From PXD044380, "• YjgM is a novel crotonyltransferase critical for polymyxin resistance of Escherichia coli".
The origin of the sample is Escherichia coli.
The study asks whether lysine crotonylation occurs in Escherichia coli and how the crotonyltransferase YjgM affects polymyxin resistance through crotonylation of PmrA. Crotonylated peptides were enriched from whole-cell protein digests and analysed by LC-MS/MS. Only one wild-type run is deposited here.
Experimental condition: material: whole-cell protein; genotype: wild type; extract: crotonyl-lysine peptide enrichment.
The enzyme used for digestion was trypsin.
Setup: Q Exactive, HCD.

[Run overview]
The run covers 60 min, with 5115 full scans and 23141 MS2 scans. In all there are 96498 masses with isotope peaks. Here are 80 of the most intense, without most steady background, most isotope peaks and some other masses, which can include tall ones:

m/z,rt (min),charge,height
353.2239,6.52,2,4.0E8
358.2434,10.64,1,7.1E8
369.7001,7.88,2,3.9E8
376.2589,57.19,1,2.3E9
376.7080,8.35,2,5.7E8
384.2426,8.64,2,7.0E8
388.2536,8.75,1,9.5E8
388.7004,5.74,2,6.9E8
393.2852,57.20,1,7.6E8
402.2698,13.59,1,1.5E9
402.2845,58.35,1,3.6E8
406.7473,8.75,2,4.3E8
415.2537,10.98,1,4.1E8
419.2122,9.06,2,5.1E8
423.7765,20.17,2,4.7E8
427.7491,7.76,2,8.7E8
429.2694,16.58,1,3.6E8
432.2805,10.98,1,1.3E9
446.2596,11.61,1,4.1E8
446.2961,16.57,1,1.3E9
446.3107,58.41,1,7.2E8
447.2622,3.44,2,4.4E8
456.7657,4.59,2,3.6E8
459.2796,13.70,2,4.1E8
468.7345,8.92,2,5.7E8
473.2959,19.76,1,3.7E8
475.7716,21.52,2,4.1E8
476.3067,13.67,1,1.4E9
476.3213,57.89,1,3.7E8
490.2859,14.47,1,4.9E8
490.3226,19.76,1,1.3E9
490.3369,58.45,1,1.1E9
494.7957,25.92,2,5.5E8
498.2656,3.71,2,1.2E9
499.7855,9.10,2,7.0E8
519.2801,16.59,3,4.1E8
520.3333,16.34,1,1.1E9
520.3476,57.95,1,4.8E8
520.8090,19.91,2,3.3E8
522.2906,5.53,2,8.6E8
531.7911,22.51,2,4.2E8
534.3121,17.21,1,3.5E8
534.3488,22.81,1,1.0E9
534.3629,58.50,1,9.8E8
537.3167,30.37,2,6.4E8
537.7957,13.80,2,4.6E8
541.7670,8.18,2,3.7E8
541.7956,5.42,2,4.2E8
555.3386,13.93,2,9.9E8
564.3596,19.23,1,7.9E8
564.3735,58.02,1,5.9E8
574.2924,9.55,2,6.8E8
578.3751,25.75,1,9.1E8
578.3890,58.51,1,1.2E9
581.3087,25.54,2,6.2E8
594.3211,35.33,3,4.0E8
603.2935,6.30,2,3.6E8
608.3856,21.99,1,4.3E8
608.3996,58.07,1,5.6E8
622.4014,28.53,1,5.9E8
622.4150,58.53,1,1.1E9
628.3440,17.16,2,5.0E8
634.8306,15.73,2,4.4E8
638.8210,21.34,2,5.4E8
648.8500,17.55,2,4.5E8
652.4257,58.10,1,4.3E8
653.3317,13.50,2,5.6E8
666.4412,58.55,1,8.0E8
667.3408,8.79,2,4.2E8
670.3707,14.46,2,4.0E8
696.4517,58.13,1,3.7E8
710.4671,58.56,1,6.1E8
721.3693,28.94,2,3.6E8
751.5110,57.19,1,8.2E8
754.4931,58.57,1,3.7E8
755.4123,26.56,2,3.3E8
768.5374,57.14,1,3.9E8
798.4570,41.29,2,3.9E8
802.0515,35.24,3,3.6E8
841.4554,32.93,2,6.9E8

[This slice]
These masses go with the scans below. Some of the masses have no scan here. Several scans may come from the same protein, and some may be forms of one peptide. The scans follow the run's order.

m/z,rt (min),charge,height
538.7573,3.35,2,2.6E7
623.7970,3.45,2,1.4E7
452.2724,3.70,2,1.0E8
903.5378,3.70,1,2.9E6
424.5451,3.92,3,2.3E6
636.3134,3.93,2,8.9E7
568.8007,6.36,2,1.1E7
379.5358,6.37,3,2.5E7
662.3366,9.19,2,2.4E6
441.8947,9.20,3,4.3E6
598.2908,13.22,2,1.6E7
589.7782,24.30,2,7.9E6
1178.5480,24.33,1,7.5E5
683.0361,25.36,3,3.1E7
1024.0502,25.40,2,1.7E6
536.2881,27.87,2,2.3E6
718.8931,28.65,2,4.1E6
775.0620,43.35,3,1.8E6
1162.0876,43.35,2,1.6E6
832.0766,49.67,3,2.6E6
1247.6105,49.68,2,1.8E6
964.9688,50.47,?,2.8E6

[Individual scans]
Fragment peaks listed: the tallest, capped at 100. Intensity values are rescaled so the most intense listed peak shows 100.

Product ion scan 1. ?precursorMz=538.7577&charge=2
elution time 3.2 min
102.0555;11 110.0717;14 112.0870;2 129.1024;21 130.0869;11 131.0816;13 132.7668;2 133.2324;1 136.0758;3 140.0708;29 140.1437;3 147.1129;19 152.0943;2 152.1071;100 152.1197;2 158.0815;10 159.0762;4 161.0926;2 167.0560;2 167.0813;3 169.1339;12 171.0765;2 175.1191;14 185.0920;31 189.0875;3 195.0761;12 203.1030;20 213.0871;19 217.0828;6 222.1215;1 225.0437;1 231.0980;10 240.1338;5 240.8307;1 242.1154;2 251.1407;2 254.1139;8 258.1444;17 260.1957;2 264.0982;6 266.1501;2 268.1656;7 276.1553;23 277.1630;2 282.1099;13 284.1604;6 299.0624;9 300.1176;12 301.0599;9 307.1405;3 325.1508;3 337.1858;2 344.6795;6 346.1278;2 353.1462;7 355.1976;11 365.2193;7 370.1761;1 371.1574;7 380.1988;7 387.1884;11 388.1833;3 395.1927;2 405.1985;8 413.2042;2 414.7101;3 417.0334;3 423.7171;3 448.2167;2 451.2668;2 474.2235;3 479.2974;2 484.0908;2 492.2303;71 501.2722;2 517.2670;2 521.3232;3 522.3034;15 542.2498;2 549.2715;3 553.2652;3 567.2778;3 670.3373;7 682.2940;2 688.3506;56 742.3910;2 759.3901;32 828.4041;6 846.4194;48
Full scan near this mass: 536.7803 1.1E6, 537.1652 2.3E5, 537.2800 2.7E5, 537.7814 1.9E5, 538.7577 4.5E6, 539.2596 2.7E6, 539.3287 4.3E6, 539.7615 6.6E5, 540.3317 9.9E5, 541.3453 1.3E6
Fragment matches:
y1 +K: 147.11
y2 +E: 276.16
y3 +E: 405.20
y4 +S: 492.23
y5 +K(cr): 688.35
y5++: 344.68
y6 +A: 759.39
y6++: 380.20
y7 +S: 846.42
y7++: 423.72
b2 +ET: 231.10
y1-H2O: 129.10
y1-NH3: 130.09
y2-H2O: 258.14
y3-H2O: 387.19
y4-H2O: 474.22
y5-H2O: 670.34
y7-H2O: 828.40
y7-H2O++: 414.71
b2-H2O: 213.09
b3-H2O: 300.12
b4-H2O: 371.16
b5-H2O: 567.28
a1: 102.06
a2: 203.10
internal SA-CO: 131.08
internal SA: 159.08
internal TS-CO: 161.09
internal TS-H2O: 171.08
internal TS: 189.09
internal SE: 217.08
internal K(cr)S-H2O: 266.15
internal AK(cr): 268.17
internal K(cr)S: 284.16
internal SAK(cr)-H2O: 337.19
internal SEE: 346.13
internal SAK(cr): 355.20
internal K(cr)SE-H2O: 395.19
internal K(cr)SE: 413.20
internal K(cr)SEE: 542.25
Top candidate: ETSAK(cr)SEEK - 99%
Source protein: Dihydrolipoyllysine-residue succinyltransferase component of 2-oxoglutarate dehydrogenase complex (sucB, P0AFG7)

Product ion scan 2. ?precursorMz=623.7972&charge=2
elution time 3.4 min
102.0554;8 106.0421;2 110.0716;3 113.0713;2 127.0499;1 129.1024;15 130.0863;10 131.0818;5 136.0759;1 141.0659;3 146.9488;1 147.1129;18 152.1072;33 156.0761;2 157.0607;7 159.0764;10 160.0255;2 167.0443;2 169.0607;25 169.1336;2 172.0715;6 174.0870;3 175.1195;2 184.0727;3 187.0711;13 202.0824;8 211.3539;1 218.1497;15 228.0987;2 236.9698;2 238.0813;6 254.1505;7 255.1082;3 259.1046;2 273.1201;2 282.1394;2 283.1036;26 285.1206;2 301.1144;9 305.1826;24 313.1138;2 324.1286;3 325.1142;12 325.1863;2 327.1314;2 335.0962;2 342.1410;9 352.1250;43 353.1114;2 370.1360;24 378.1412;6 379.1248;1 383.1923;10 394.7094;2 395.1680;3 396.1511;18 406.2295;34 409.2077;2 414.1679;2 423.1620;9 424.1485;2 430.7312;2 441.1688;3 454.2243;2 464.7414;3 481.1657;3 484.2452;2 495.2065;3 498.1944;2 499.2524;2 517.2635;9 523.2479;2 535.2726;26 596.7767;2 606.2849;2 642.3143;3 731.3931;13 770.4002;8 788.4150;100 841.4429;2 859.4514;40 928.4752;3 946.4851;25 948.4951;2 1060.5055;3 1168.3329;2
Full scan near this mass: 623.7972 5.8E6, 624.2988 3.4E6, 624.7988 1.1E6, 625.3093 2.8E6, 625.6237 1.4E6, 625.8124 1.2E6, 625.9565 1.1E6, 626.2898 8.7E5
Fragment matches:
y1 +K: 147.11
y2 +A: 218.15
y3 +S: 305.18
y4 +T: 406.23
y5 +E: 535.27
y6 +K(cr): 731.39
y7 +G: 788.42
y7++: 394.71
y8 +A: 859.45
y9 +S: 946.49
b2 +EG: 187.07
b3 +N: 301.11
y1-H2O: 129.10
y1-NH3: 130.09
y5-H2O: 517.26
y7-H2O: 770.40
y8-H2O: 841.44
y9-H2O: 928.48
y9-H2O++: 464.74
b2-H2O: 169.06
b3-H2O: 283.10
b4-H2O: 370.14
b5-H2O: 441.17
b6-H2O: 498.19
a1: 102.06
a2: 159.08
a3: 273.12
internal GN: 172.07
internal NS-CO: 174.09
internal NS-H2O: 184.07
internal NS: 202.08
internal GK(cr): 254.15
internal GNS: 259.10
internal AGK(cr): 325.19
internal GK(cr)E: 383.19
Top candidate: EGNSAGK(cr)ETSAK - 99%
Source protein: Dihydrolipoyllysine-residue succinyltransferase component of 2-oxoglutarate dehydrogenase complex (sucB, P0AFG7)

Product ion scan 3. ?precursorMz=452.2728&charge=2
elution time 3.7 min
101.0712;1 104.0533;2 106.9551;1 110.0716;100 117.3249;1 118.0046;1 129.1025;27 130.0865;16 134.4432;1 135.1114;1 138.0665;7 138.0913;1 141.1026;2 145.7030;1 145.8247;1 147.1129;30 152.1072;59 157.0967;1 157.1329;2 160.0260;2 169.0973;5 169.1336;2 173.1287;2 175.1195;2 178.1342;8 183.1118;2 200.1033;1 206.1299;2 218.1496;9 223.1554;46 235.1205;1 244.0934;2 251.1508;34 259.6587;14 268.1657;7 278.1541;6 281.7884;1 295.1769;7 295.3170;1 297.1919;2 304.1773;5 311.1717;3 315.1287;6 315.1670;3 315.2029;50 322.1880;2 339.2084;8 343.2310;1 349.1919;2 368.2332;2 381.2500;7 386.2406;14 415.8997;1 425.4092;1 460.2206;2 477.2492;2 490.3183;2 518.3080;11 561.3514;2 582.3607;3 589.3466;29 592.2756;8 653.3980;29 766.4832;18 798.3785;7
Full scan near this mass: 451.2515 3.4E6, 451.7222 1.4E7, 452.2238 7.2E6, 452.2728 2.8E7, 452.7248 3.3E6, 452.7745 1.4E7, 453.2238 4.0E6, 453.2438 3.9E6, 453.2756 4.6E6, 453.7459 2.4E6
Fragment matches:
y1 +K: 147.11
y2 +A: 218.15
y3 +P: 315.20
y4 +A: 386.24
y5 +K(cr): 582.36
y6 +A: 653.40
y7 +L: 766.48
b2 +HL: 251.15
b3 +A: 322.19
b4 +K(cr): 518.31
b4++: 259.66
b5 +A: 589.35
b5++: 295.18
y1-H2O: 129.10
y1-NH3: 130.09
y3-H2O: 297.19
b3-H2O: 304.18
a2: 223.16
a5: 561.35
internal AP-CO: 141.10
internal AP: 169.10
internal AK(cr): 268.17
internal LAK(cr): 381.25
immonium H: 110.07
Top candidate: HLAK(cr)APAK - 99%
Source protein: Dihydrolipoyllysine-residue succinyltransferase component of 2-oxoglutarate dehydrogenase complex (sucB, P0AFG7)

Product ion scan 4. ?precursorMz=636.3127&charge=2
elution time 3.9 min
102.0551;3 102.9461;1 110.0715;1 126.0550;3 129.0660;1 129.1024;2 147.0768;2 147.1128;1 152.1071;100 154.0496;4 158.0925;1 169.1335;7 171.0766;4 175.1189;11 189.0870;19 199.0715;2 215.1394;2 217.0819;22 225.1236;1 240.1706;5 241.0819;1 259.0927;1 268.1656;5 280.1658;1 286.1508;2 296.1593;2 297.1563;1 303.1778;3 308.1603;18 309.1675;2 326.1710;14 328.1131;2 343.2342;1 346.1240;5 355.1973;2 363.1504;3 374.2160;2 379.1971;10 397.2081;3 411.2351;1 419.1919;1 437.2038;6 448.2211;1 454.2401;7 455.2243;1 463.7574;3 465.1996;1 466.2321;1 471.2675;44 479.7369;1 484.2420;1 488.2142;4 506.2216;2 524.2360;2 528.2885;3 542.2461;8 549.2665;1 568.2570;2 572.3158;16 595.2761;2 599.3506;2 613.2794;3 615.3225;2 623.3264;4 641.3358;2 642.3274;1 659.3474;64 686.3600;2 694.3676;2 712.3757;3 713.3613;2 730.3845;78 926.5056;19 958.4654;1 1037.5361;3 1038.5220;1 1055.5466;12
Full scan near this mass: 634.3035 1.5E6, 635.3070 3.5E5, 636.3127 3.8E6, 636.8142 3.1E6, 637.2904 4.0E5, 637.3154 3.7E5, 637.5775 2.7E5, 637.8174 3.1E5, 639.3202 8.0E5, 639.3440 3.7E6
Fragment matches:
y1 +R: 175.12
y2 +Q: 303.18
y3 +A: 374.22
y4 +P: 471.27
y5 +T: 572.32
y6 +S: 659.35
y7 +A: 730.38
y8 +K(cr): 926.51
y8++: 463.76
y9 +E: 1055.55
b2 +SE: 217.08
b3 +E: 346.12
b4 +K(cr): 542.25
b5 +A: 613.28
y1-NH3: 158.09
y2-NH3: 286.15
y4-NH3: 454.24
y6-H2O: 641.34
y6-NH3: 642.33
y7-H2O: 712.38
y7-NH3: 713.36
y9-H2O: 1037.54
y9-NH3: 1038.52
b2-H2O: 199.07
b3-H2O: 328.11
b4-H2O: 524.24
b5-H2O: 595.28
a2: 189.09
internal K(cr)A-CO: 240.17
internal EE-H2O: 241.08
internal EE: 259.09
internal K(cr)A: 268.17
internal PAQ: 297.16
internal EK(cr)-H2O: 308.16
internal EK(cr): 326.17
internal K(cr)AS: 355.20
internal EK(cr)A-H2O: 379.20
internal EK(cr)A: 397.21
internal EK(cr)AS: 484.24
immonium E: 102.06
Top candidate: SEEK(cr)ASTPAQR - 99%
Source protein: Dihydrolipoyllysine-residue succinyltransferase component of 2-oxoglutarate dehydrogenase complex (sucB, P0AFG7)

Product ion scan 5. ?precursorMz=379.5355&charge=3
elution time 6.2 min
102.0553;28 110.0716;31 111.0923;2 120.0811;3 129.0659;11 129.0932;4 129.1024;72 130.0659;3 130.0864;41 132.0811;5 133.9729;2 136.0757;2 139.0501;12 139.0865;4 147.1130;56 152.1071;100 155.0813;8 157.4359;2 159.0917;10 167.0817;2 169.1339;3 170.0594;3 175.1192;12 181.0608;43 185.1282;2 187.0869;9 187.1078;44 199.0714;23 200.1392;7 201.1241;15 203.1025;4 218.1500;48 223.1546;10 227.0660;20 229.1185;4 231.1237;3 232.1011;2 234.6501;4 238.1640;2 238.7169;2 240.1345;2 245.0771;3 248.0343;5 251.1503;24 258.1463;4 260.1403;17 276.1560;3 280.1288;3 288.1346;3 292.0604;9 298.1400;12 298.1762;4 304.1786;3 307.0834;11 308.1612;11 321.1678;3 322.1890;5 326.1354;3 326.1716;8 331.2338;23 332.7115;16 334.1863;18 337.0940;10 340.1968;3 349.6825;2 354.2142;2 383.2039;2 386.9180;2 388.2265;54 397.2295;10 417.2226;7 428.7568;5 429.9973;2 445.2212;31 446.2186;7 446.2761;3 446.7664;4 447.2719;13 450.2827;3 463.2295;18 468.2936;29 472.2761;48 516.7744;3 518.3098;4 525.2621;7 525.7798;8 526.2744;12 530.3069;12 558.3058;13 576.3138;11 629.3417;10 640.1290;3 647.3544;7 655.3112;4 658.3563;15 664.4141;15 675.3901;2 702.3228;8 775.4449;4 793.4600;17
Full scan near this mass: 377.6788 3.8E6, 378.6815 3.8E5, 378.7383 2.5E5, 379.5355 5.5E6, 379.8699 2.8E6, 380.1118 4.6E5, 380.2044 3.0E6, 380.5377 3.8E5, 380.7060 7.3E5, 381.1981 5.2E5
Fragment matches:
y1 +K: 147.11
y2 +A: 218.15
y3 +L: 331.23
y4 +H: 468.29
y4++: 234.65
y5 +K(cr): 664.41
y5++: 332.71
y6 +E: 793.46
y6++: 397.23
y7++ +V: 446.77
b2 +ED: 245.08
y1-H2O: 129.10
y1-NH3: 130.09
y2-H2O: 200.14
y2-NH3: 201.12
y4-H2O: 450.28
y6-H2O: 775.44
y6-H2O++: 388.23
b2-H2O: 227.07
b3-H2O: 326.14
a1: 102.06
internal HLA: 322.19
internal EK(cr)H-H2O: 445.22
internal K(cr)HL: 447.27
internal EK(cr)H: 463.23
internal K(cr)HLA: 518.31
internal EK(cr)HL: 576.31
immonium H: 110.07
Top candidate: EDVEK(cr)HLAK - 99%
Source protein: Dihydrolipoyllysine-residue succinyltransferase component of 2-oxoglutarate dehydrogenase complex (sucB, P0AFG7)

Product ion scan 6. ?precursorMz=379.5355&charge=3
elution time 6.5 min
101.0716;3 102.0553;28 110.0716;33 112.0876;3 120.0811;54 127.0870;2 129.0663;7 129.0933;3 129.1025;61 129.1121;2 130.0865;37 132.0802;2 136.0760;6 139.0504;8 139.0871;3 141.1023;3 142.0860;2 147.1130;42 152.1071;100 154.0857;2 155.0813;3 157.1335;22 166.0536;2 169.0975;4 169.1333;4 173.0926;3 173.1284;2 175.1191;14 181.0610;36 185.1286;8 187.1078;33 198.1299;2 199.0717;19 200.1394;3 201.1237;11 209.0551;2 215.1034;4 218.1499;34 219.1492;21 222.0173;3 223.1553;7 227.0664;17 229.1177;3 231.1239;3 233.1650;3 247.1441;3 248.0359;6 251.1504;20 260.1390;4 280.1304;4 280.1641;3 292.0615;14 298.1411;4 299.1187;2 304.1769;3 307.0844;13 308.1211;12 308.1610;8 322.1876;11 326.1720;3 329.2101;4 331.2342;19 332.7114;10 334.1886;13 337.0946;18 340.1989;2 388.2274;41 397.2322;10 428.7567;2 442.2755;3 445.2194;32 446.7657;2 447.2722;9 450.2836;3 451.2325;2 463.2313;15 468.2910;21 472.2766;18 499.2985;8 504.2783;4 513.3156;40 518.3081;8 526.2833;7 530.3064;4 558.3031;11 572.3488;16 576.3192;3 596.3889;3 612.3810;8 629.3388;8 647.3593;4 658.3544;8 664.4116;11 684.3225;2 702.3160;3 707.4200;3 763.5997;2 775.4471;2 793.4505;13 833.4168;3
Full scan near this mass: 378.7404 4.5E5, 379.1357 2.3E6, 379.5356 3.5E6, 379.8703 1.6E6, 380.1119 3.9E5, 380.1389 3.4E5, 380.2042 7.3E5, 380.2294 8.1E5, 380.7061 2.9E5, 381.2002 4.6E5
Same precursor as scan 5 and at about the same time. Shared peaks include scan 5's y2, y3, y4, y5, y5++, y6, y6++ and y7++.
Fragment matches:
y1 +K: 147.11
y2 +A: 218.15
y3 +L: 331.23
y4 +H: 468.29
y5 +K(cr): 664.41
y5++: 332.71
y6 +E: 793.45
y6++: 397.23
y7++ +V: 446.77
y8++ +D: 504.28
y1-H2O: 129.10
y1-NH3: 130.09
y2-H2O: 200.14
y2-NH3: 201.12
y4-H2O: 450.28
y6-H2O: 775.45
y6-H2O++: 388.23
b2-H2O: 227.07
a1: 102.06
internal HLA: 322.19
internal EK(cr)H-H2O: 445.22
internal K(cr)HL: 447.27
internal EK(cr)H: 463.23
internal K(cr)HLA: 518.31
immonium H: 110.07
Top candidate: EDVEK(cr)HLAK - 99%
Source protein: Dihydrolipoyllysine-residue succinyltransferase component of 2-oxoglutarate dehydrogenase complex (sucB, P0AFG7)

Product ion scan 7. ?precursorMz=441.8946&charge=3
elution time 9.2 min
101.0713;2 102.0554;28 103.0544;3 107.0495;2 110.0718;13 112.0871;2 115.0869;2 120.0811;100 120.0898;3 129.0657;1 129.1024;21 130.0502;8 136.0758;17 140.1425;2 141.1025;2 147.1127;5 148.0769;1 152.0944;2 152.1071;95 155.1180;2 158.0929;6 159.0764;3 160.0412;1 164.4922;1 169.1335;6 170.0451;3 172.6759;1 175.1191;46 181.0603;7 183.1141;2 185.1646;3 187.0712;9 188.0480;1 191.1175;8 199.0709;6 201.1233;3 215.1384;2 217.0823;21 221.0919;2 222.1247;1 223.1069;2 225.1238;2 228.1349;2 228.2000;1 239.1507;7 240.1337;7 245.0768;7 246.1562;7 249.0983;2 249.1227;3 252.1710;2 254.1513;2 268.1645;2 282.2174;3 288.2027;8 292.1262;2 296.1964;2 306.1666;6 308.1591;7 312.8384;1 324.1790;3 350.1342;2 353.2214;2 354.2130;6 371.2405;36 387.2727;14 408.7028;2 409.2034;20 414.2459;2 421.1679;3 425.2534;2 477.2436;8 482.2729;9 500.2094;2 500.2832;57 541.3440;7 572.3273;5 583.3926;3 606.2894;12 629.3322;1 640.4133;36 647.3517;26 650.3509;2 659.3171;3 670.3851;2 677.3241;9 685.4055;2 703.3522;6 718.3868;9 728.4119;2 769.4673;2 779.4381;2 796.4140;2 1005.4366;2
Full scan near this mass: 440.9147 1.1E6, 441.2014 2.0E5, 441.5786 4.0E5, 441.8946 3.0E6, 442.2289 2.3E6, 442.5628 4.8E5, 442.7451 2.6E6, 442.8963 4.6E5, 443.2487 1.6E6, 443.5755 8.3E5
Fragment matches:
y1 +R: 175.12
y2 +K(cr): 371.24
y3 +E: 500.28
y4 +F: 647.35
y4++: 324.18
y5 +A: 718.39
b4: 477.24
b5 +E: 606.29
b6 +A: 677.32
y1-NH3: 158.09
y2-NH3: 354.21
y3-H2O: 482.27
b2-H2O: 239.15
b2-NH3: 240.13
b2-H2O++: 120.08
b6-H2O: 659.32
internal GE-CO: 159.08
internal GE: 187.07
internal YG: 221.09
internal YGE: 350.13
immonium Q: 101.07
immonium E: 102.06
immonium R-NH3: 112.09
immonium Y: 136.08
Top candidate: KQYGEAFEK(cr)R - 99%
Source protein: Dihydrolipoyllysine-residue succinyltransferase component of 2-oxoglutarate dehydrogenase complex (sucB, P0AFG7)

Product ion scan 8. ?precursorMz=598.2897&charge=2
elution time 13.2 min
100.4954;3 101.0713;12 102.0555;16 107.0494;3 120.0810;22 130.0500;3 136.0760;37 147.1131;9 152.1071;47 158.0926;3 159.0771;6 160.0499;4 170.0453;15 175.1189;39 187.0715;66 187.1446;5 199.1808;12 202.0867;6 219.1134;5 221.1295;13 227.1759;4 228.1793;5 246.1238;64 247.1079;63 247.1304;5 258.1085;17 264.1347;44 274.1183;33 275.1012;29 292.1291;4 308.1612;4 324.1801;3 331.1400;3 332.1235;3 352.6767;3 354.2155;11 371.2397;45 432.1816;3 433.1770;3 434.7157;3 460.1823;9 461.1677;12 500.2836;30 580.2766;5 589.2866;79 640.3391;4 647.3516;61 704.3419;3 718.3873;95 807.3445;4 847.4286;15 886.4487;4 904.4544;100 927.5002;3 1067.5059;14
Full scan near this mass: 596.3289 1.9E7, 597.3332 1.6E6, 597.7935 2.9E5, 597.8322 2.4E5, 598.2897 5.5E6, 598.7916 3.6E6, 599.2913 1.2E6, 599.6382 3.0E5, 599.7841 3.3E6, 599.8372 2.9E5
Against scan 7, this peptide measures about 128.10 Da lighter. Shared peaks include that scan's y1, y2, y3, y4, y4++ and y5.
Fragment matches:
y1 +R: 175.12
y2 +K(cr): 371.24
y3 +E: 500.28
y4 +F: 647.35
y4++: 324.18
y5 +A: 718.39
y6 +E: 847.43
y7 +G: 904.45
y8 +Y: 1067.51
b2 +QY: 292.13
y1-NH3: 158.09
y2-NH3: 354.22
y7-H2O: 886.45
b2-H2O: 274.12
b2-NH3: 275.10
b3-H2O: 331.14
b3-NH3: 332.12
b4-H2O: 460.18
b4-NH3: 461.17
a1: 101.07
a2: 264.13
p-H2O++: 589.29
internal GE-CO: 159.08
internal GE: 187.07
internal AF: 219.11
internal GEA: 258.11
immonium E: 102.06
immonium F: 120.08
immonium Y: 136.08
Top candidate: QYGEAFEK(cr)R - 99%
Source protein: Dihydrolipoyllysine-residue succinyltransferase component of 2-oxoglutarate dehydrogenase complex (sucB, P0AFG7)

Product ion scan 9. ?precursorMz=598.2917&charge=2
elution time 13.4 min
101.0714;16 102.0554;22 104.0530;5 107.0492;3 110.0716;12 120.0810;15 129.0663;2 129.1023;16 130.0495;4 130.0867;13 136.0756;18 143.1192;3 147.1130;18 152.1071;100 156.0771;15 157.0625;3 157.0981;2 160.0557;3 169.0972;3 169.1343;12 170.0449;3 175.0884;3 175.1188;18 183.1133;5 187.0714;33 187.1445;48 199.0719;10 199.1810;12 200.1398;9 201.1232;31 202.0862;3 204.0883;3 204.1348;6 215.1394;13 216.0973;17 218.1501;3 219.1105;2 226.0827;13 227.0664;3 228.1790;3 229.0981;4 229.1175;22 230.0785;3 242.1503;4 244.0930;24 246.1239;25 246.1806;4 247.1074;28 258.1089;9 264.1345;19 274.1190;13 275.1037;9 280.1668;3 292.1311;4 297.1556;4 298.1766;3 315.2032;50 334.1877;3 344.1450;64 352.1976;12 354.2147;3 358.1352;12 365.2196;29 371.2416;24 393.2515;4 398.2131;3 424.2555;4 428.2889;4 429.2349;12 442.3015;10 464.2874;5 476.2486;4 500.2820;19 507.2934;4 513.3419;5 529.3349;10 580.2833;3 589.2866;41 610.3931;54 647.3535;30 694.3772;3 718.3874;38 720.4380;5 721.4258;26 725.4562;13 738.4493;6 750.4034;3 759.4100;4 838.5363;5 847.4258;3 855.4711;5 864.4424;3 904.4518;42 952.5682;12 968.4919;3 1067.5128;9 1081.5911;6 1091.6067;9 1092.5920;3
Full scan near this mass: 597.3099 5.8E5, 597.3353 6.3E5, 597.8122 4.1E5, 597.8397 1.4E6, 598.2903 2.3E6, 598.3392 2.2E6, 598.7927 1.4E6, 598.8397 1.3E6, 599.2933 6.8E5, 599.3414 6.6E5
The same precursor as scan 8 and at about the same time. The peaks in common include that scan's y1, y2, y3, y4, y5, y6, y7 and y8.
Fragment matches:
y1 +R: 175.12
y2 +K(cr): 371.24
y3 +E: 500.28
y4 +F: 647.35
y5 +A: 718.39
y6 +E: 847.43
y7 +G: 904.45
y8 +Y: 1067.51
b2 +QY: 292.13
y2-NH3: 354.21
b2-H2O: 274.12
b2-NH3: 275.10
a1: 101.07
a2: 264.13
p-H2O++: 589.29
internal GEA: 258.11
immonium E: 102.06
immonium F: 120.08
immonium Y: 136.08
Top candidate: QYGEAFEK(cr)R - 99%
Source protein: Dihydrolipoyllysine-residue succinyltransferase component of 2-oxoglutarate dehydrogenase complex (sucB, P0AFG7)

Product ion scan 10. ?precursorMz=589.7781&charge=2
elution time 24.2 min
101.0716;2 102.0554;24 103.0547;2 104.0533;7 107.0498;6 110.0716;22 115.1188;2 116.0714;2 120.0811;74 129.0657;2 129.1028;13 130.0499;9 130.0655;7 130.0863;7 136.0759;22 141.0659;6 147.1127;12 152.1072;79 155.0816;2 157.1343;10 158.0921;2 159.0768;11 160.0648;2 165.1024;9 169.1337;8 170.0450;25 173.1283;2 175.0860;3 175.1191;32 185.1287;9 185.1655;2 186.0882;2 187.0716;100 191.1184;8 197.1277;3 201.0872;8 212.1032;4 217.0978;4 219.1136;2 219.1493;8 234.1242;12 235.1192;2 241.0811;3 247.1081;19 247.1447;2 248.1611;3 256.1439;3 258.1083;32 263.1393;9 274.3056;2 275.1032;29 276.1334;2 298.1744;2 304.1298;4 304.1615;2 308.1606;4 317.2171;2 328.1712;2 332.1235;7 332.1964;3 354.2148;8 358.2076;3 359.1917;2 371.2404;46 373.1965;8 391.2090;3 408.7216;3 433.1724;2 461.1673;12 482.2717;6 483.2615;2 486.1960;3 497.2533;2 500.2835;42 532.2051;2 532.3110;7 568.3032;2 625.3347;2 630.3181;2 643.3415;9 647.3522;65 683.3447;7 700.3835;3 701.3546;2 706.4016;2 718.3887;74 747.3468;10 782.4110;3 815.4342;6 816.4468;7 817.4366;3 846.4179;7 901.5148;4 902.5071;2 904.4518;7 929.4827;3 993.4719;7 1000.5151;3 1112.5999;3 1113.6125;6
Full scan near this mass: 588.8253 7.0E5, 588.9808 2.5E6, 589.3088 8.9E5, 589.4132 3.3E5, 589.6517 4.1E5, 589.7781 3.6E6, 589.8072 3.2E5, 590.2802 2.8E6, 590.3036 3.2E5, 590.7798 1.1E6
Relative to scan 8, this peptide measures about 17.02 Da lighter. The peaks in common include that scan's y1, y2, y3, y4, y5 and y7. Moved by the same mass: that scan's b2 to 275.10.
Fragment matches:
y1 +R: 175.12
y2 +K(cr): 371.24
y3 +E: 500.28
y4 +F: 647.35
y5 +A: 718.39
y7 +GE: 904.45
b2 +(pyro)-QY: 275.10
b3 +G: 332.12
b4 +E: 461.17
b5 +A: 532.21
y1-NH3: 158.09
y2-NH3: 354.21
y3-H2O: 482.27
y3-NH3: 483.26
y5-H2O: 700.38
a2: 247.11
a3: 304.13
a4: 433.17
internal GE-CO: 159.08
internal GE: 187.07
internal AF-CO: 191.12
internal EA: 201.09
internal AF: 219.11
internal GEA: 258.11
immonium Q: 101.07
immonium E: 102.06
immonium F: 120.08
immonium Y: 136.08
Top candidate: (pyro)-QYGEAFEK(cr)R - 99%
Source protein: Dihydrolipoyllysine-residue succinyltransferase component of 2-oxoglutarate dehydrogenase complex (sucB, P0AFG7)

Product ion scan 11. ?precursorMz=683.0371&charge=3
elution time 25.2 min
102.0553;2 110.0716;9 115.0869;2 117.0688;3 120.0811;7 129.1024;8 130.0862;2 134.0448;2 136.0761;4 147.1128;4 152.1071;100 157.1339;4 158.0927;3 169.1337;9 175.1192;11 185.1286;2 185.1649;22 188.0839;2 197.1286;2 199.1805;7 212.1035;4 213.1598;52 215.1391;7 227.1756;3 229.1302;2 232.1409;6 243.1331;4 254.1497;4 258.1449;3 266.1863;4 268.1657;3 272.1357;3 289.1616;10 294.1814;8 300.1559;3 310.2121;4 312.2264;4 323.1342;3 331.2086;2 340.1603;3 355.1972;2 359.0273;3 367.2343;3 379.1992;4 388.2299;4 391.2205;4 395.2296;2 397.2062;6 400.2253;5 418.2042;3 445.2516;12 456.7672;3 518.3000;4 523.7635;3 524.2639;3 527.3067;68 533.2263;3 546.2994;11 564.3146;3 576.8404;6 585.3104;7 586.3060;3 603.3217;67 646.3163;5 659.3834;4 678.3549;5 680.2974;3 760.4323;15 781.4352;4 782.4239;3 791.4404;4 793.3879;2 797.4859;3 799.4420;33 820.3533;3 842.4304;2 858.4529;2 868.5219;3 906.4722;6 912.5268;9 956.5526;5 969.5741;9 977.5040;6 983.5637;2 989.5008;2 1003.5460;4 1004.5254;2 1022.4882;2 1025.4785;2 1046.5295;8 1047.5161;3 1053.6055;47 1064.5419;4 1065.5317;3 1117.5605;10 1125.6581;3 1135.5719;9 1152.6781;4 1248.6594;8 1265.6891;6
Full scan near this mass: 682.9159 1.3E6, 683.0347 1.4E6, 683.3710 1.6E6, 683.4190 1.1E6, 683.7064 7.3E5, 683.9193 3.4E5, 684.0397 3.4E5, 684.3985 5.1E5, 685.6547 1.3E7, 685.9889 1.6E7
Fragment matches:
y1 +R: 175.12
y2 +G: 232.14
y3 +G: 289.16
y4 +V: 388.23
y5 +G: 445.25
y6 +T: 546.30
y7 +G: 603.32
y8 +K(cr): 799.44
y8++: 400.23
y9 +I: 912.53
y9++: 456.77
y10 +A: 983.56
b2 +LL: 227.18
b5 +AEH: 564.31
b6 +N: 678.35
b7 +L: 791.44
b8 +D: 906.47
b9 +A: 977.50
b10 +S: 1064.54
b11 +A: 1135.57
b12 +I: 1248.66
y1-NH3: 158.09
y3-NH3: 272.14
y7-H2O: 585.31
y8-H2O: 781.44
y8-H2O++: 391.22
b10-H2O: 1046.53
b10-NH3: 1047.52
b10-H2O++: 523.76
b10-NH3++: 524.26
b11-H2O: 1117.56
a2: 199.18
internal TGV: 258.14
internal LDA: 300.16
internal K(cr)GT: 355.20
internal IK(cr)G: 367.23
immonium E: 102.06
immonium H: 110.07
Top candidate: LLAEHNLDASAIK(cr)GTGVGGR - 99%
Source protein: Dihydrolipoyllysine-residue succinyltransferase component of 2-oxoglutarate dehydrogenase complex (sucB, P0AFG7)

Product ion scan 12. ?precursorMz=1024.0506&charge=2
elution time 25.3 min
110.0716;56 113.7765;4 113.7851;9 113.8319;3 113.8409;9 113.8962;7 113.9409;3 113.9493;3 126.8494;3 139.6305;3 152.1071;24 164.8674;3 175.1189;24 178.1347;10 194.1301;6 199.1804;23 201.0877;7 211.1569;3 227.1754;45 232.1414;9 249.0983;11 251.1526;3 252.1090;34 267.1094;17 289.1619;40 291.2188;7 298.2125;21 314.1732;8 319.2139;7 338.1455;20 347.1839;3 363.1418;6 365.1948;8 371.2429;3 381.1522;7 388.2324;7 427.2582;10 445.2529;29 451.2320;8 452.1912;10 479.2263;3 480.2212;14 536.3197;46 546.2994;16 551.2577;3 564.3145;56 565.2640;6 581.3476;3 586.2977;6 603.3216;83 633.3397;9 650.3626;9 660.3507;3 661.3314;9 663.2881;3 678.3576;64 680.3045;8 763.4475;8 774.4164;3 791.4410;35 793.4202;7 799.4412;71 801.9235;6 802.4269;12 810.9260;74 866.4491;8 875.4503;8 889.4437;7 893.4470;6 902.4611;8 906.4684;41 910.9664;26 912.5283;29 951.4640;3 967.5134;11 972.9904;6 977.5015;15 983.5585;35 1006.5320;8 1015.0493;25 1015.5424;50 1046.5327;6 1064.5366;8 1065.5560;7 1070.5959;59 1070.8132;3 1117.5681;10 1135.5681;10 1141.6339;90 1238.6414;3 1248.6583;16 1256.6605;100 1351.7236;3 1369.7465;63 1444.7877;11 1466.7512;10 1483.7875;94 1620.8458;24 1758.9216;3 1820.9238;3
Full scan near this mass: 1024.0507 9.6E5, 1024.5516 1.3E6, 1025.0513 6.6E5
The same neutral mass as scan 11, at another charge and at about the same time. Shared peaks include that scan's y3, y4, y5, y6, y7, y8, y9 and y10.
Fragment matches:
y1 +R: 175.12
y2 +G: 232.14
y3 +G: 289.16
y4 +V: 388.23
y5 +G: 445.25
y6 +T: 546.30
y7 +G: 603.32
y8 +K(cr): 799.44
y9 +I: 912.53
y10 +A: 983.56
y11 +S: 1070.60
y12 +A: 1141.63
y13 +D: 1256.66
y14 +L: 1369.75
y15 +N: 1483.79
y16 +H: 1620.85
y16++: 810.93
y17++ +E: 875.45
y18 +A: 1820.92
y18++: 910.97
y19++ +L: 967.51
b2 +LL: 227.18
b3 +A: 298.21
b4 +E: 427.26
b5 +H: 564.31
b6 +N: 678.36
b7 +L: 791.44
b8 +D: 906.47
b9 +A: 977.50
b10 +S: 1064.54
b11 +A: 1135.57
b12 +I: 1248.66
b13 +K(cr): 1444.79
b15++ +GT: 801.92
y7-NH3: 586.30
y13-H2O: 1238.64
y14-H2O: 1351.72
y15-NH3: 1466.75
y17-H2O++: 866.45
y18-NH3++: 902.46
b6-H2O: 660.35
b6-NH3: 661.33
b7-NH3: 774.42
b8-NH3: 889.44
b10-H2O: 1046.53
b11-H2O: 1117.57
b15-NH3++: 793.42
a2: 199.18
a5: 536.32
a6: 650.36
a7: 763.45
p-H2O++: 1015.05
p-NH3++: 1015.54
internal AE: 201.09
internal EH-H2O: 249.10
internal HN: 252.11
internal EH: 267.11
internal LAE: 314.17
internal AEH: 338.15
internal EHN-H2O: 363.14
internal HNL: 365.19
internal EHN: 381.15
internal LAEH: 451.23
internal AEHN: 452.19
internal HNLD: 480.22
immonium H: 110.07
Top candidate: LLAEHNLDASAIK(cr)GTGVGGR - 99%
Source protein: Dihydrolipoyllysine-residue succinyltransferase component of 2-oxoglutarate dehydrogenase complex (sucB, P0AFG7)

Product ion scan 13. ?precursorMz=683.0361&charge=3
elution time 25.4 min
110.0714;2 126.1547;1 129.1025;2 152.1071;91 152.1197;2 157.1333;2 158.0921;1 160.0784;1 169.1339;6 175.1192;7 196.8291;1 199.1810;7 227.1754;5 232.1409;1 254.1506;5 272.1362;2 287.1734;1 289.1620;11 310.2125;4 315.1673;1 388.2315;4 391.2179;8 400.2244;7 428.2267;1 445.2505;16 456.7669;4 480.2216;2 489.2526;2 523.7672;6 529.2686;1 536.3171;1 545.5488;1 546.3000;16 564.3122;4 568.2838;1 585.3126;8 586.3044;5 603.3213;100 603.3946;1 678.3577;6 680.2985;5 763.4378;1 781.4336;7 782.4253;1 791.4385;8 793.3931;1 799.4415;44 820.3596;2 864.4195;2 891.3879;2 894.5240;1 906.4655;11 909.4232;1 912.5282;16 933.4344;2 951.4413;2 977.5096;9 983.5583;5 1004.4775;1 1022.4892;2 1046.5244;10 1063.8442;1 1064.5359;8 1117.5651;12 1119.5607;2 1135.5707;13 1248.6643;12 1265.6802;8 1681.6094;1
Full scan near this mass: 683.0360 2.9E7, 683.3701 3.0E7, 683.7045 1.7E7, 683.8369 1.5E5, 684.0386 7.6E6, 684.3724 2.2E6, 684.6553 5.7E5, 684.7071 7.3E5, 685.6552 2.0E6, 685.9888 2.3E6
Same neutral mass as scan 12, at another charge and at about the same time. Shared peaks include that scan's y3, y4, y5, y6, y7, y8, y9 and y10.
Fragment matches:
y1 +R: 175.12
y2 +G: 232.14
y3 +G: 289.16
y4 +V: 388.23
y5 +G: 445.25
y6 +T: 546.30
y7 +G: 603.32
y8 +K(cr): 799.44
y8++: 400.22
y9 +I: 912.53
y9++: 456.77
y10 +A: 983.56
b2 +LL: 227.18
b5 +AEH: 564.31
b6 +N: 678.36
b7 +L: 791.44
b8 +D: 906.47
b9 +A: 977.51
b9++: 489.25
b10 +S: 1064.54
b11 +A: 1135.57
b11++: 568.28
b12 +I: 1248.66
y1-NH3: 158.09
y3-NH3: 272.14
y5-NH3: 428.23
y6-NH3: 529.27
y7-H2O: 585.31
y8-H2O: 781.43
y8-NH3: 782.43
y8-H2O++: 391.22
y9-H2O: 894.52
b10-H2O: 1046.52
b10-H2O++: 523.77
b11-H2O: 1117.57
a2: 199.18
a5: 536.32
internal K(cr)G: 254.15
internal IK(cr): 310.21
internal GTGV: 315.17
internal HNLD: 480.22
immonium H: 110.07
Top candidate: LLAEHNLDASAIK(cr)GTGVGGR - 99%
Source protein: Dihydrolipoyllysine-residue succinyltransferase component of 2-oxoglutarate dehydrogenase complex (sucB, P0AFG7)

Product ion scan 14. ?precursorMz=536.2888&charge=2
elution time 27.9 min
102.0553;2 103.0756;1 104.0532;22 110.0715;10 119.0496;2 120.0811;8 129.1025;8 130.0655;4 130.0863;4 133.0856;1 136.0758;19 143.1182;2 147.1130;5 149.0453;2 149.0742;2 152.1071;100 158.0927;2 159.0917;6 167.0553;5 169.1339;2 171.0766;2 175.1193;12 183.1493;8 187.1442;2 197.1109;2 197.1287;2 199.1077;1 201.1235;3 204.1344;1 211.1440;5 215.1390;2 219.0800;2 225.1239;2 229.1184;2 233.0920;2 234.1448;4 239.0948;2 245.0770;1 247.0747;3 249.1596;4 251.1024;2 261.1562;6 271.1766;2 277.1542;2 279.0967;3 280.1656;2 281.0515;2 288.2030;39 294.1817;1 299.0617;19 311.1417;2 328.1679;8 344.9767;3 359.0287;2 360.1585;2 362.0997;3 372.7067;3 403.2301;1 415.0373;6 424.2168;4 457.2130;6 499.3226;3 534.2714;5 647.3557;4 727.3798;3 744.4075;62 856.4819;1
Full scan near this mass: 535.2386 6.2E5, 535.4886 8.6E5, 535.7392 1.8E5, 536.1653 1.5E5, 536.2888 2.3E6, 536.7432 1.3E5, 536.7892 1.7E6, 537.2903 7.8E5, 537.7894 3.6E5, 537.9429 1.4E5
Fragment matches:
y1 +R: 175.12
y2 +L: 288.20
y3 +D: 403.23
y4 +M: 534.27
y5 +I: 647.36
y6 +P: 744.41
y6++: 372.71
b2 +MK(cr): 328.17
y1-NH3: 158.09
y2-NH3: 271.18
y6-NH3: 727.38
b2-NH3: 311.14
internal IMD: 360.16
internal PIMD: 457.21
immonium M: 104.05
Top candidate: MK(cr)PIMDLR - 90%
Source protein: Dihydrolipoyllysine-residue succinyltransferase component of 2-oxoglutarate dehydrogenase complex (sucB, P0AFG7)

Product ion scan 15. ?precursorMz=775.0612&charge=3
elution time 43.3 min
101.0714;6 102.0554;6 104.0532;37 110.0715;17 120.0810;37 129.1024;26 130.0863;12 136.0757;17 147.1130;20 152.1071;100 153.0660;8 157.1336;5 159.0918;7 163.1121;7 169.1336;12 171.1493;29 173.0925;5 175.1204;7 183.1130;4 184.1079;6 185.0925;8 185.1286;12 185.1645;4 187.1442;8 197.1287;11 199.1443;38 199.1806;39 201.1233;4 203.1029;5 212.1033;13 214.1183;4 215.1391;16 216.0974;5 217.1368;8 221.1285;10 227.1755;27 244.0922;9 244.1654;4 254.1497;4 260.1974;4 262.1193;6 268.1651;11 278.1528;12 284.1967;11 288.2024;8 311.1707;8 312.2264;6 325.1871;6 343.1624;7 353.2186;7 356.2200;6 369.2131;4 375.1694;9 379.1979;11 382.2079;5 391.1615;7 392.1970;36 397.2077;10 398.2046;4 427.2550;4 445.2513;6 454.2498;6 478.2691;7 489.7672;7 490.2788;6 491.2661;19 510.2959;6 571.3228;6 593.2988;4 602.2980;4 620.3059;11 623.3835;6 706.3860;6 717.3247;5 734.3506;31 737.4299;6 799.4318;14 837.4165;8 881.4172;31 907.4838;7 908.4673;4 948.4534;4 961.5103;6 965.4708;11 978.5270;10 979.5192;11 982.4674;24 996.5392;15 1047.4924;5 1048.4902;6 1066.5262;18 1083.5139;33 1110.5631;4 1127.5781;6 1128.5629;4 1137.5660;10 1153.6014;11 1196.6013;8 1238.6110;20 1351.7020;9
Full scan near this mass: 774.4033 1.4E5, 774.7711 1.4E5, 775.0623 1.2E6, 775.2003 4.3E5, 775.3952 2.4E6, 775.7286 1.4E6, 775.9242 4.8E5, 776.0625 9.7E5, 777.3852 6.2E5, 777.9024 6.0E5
Fragment matches:
y1 +K: 147.11
y2 +M: 278.15
y3 +N: 392.20
y4 +V: 491.27
y5 +E: 620.31
y6 +N: 734.35
y7 +F: 881.42
y8 +T: 982.47
y9 +T: 1083.51
y10 +L: 1196.60
b2 +LL: 227.18
b3 +E: 356.22
b4 +A: 427.26
b5 +K(cr): 623.38
b6++ +N: 369.21
b9 +STA: 996.54
b10 +M: 1127.58
y1-H2O: 129.10
y1-NH3: 130.09
y3-NH3: 375.17
y5-H2O: 602.30
y6-NH3: 717.32
b8-H2O: 907.48
b8-NH3: 908.47
b8-H2O++: 454.25
b9-H2O: 978.53
b9-NH3: 979.52
b9-H2O++: 489.77
b10-NH3: 1110.56
a2: 199.18
internal TA: 173.09
internal TT-H2O: 185.09
internal LT-CO: 187.14
internal LT-H2O: 197.13
internal TT: 203.10
internal VN: 214.12
internal LT: 215.14
internal NE-CO: 216.10
internal NE: 244.09
internal FN: 262.12
internal AK(cr): 268.17
internal K(cr)N: 311.17
internal NEV: 343.16
internal EAK(cr)-H2O: 379.20
internal AK(cr)N: 382.21
internal FNE: 391.16
internal EAK(cr): 397.21
internal K(cr)NS: 398.20
internal LEAK(cr): 510.30
immonium E: 102.06
immonium M: 104.05
immonium F: 120.08
Top candidate: LLEAK(cr)NSTAMLTTFNEVNMK - 90%
Source protein: Dihydrolipoyllysine-residue succinyltransferase component of 2-oxoglutarate dehydrogenase complex (sucB, P0AFG7)

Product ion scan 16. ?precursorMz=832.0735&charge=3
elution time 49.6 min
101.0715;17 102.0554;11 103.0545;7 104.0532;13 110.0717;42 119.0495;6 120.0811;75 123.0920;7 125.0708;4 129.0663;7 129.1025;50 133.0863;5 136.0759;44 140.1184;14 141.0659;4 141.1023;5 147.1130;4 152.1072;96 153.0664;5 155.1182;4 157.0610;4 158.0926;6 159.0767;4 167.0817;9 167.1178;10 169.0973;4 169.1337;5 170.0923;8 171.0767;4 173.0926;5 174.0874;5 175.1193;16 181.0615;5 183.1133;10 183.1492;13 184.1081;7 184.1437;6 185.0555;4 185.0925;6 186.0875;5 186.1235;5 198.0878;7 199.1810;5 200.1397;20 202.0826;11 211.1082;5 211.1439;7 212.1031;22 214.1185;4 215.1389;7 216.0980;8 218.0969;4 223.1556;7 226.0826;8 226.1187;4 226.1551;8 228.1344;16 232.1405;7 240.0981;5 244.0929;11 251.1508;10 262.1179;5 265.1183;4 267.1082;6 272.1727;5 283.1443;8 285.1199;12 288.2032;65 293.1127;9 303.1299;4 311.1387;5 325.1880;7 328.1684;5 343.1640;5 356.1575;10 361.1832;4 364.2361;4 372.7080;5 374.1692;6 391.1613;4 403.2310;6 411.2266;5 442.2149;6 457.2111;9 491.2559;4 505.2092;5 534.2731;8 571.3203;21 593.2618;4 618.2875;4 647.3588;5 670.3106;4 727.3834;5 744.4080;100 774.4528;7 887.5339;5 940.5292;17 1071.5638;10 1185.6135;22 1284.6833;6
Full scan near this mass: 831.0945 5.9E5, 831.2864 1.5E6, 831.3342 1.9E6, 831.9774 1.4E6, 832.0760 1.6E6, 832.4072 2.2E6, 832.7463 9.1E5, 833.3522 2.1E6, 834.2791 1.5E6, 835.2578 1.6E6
Compared with scan 14, this peptide measures about 1422.64 Da heavier. The peaks in common include scan 14's y1, y2, y3, y4, y5, y6 and y6++.
Fragment matches:
y1 +R: 175.12
y2 +L: 288.20
y3 +D: 403.23
y4 +M: 534.27
y5 +I: 647.36
y6 +P: 744.41
y6++: 372.71
y7 +K(cr): 940.53
y8 +M: 1071.56
y9 +N: 1185.61
y10 +V: 1284.68
b2 +NS: 202.08
b3 +T: 303.13
b4 +A: 374.17
b5 +M: 505.21
b6 +L: 618.29
y1-NH3: 158.09
y6-NH3: 727.38
b2-NH3: 185.06
b3-H2O: 285.12
b4-H2O: 356.16
a2: 174.09
internal NEV: 343.16
internal FNE: 391.16
internal NMK(cr): 442.21
internal PIMD: 457.21
immonium E: 102.06
immonium M: 104.05
immonium F: 120.08
Top candidate: NSTAMLTTFNEVNMK(cr)PIMDLR - 99%
Source protein: Dihydrolipoyllysine-residue succinyltransferase component of 2-oxoglutarate dehydrogenase complex (sucB, P0AFG7)

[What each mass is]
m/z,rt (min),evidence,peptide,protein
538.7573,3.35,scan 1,ETSAK(cr)SEEK,sucB
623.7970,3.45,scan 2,EGNSAGK(cr)ETSAK,sucB
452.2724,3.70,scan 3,HLAK(cr)APAK,sucB
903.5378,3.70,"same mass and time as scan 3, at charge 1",HLAK(cr)APAK,sucB
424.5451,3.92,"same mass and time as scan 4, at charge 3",SEEK(cr)ASTPAQR,sucB
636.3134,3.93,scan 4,SEEK(cr)ASTPAQR,sucB
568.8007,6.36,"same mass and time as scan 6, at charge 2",EDVEK(cr)HLAK,sucB
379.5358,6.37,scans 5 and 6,EDVEK(cr)HLAK,sucB
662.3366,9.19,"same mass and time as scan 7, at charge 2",KQYGEAFEK(cr)R,sucB
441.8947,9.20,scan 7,KQYGEAFEK(cr)R,sucB
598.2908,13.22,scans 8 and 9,QYGEAFEK(cr)R,sucB
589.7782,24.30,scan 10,(pyro)-QYGEAFEK(cr)R,sucB
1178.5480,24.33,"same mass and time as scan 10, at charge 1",(pyro)-QYGEAFEK(cr)R,sucB
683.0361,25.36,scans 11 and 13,LLAEHNLDASAIK(cr)GTGVGGR,sucB
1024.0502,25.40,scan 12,LLAEHNLDASAIK(cr)GTGVGGR,sucB
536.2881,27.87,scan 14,MK(cr)PIMDLR,sucB
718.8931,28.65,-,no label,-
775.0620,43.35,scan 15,LLEAK(cr)NSTAMLTTFNEVNMK,sucB
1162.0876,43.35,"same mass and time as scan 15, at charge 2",LLEAK(cr)NSTAMLTTFNEVNMK,sucB
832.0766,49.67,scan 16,NSTAMLTTFNEVNMK(cr)PIMDLR,sucB
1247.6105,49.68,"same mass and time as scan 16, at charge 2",NSTAMLTTFNEVNMK(cr)PIMDLR,sucB
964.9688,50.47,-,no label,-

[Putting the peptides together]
- Scans 1, 2, 3, 4, 5, 6, 7, 8, 9, 10, 11, 12, 13, 14, 15 and 16: 11 peptides of Dihydrolipoyllysine-residue succinyltransferase component of 2-oxoglutarate dehydrogenase complex (sucB, P0AFG7). These scans cover residues 79-101, 121-140, 144-156 and 192-227 of its 405 residues.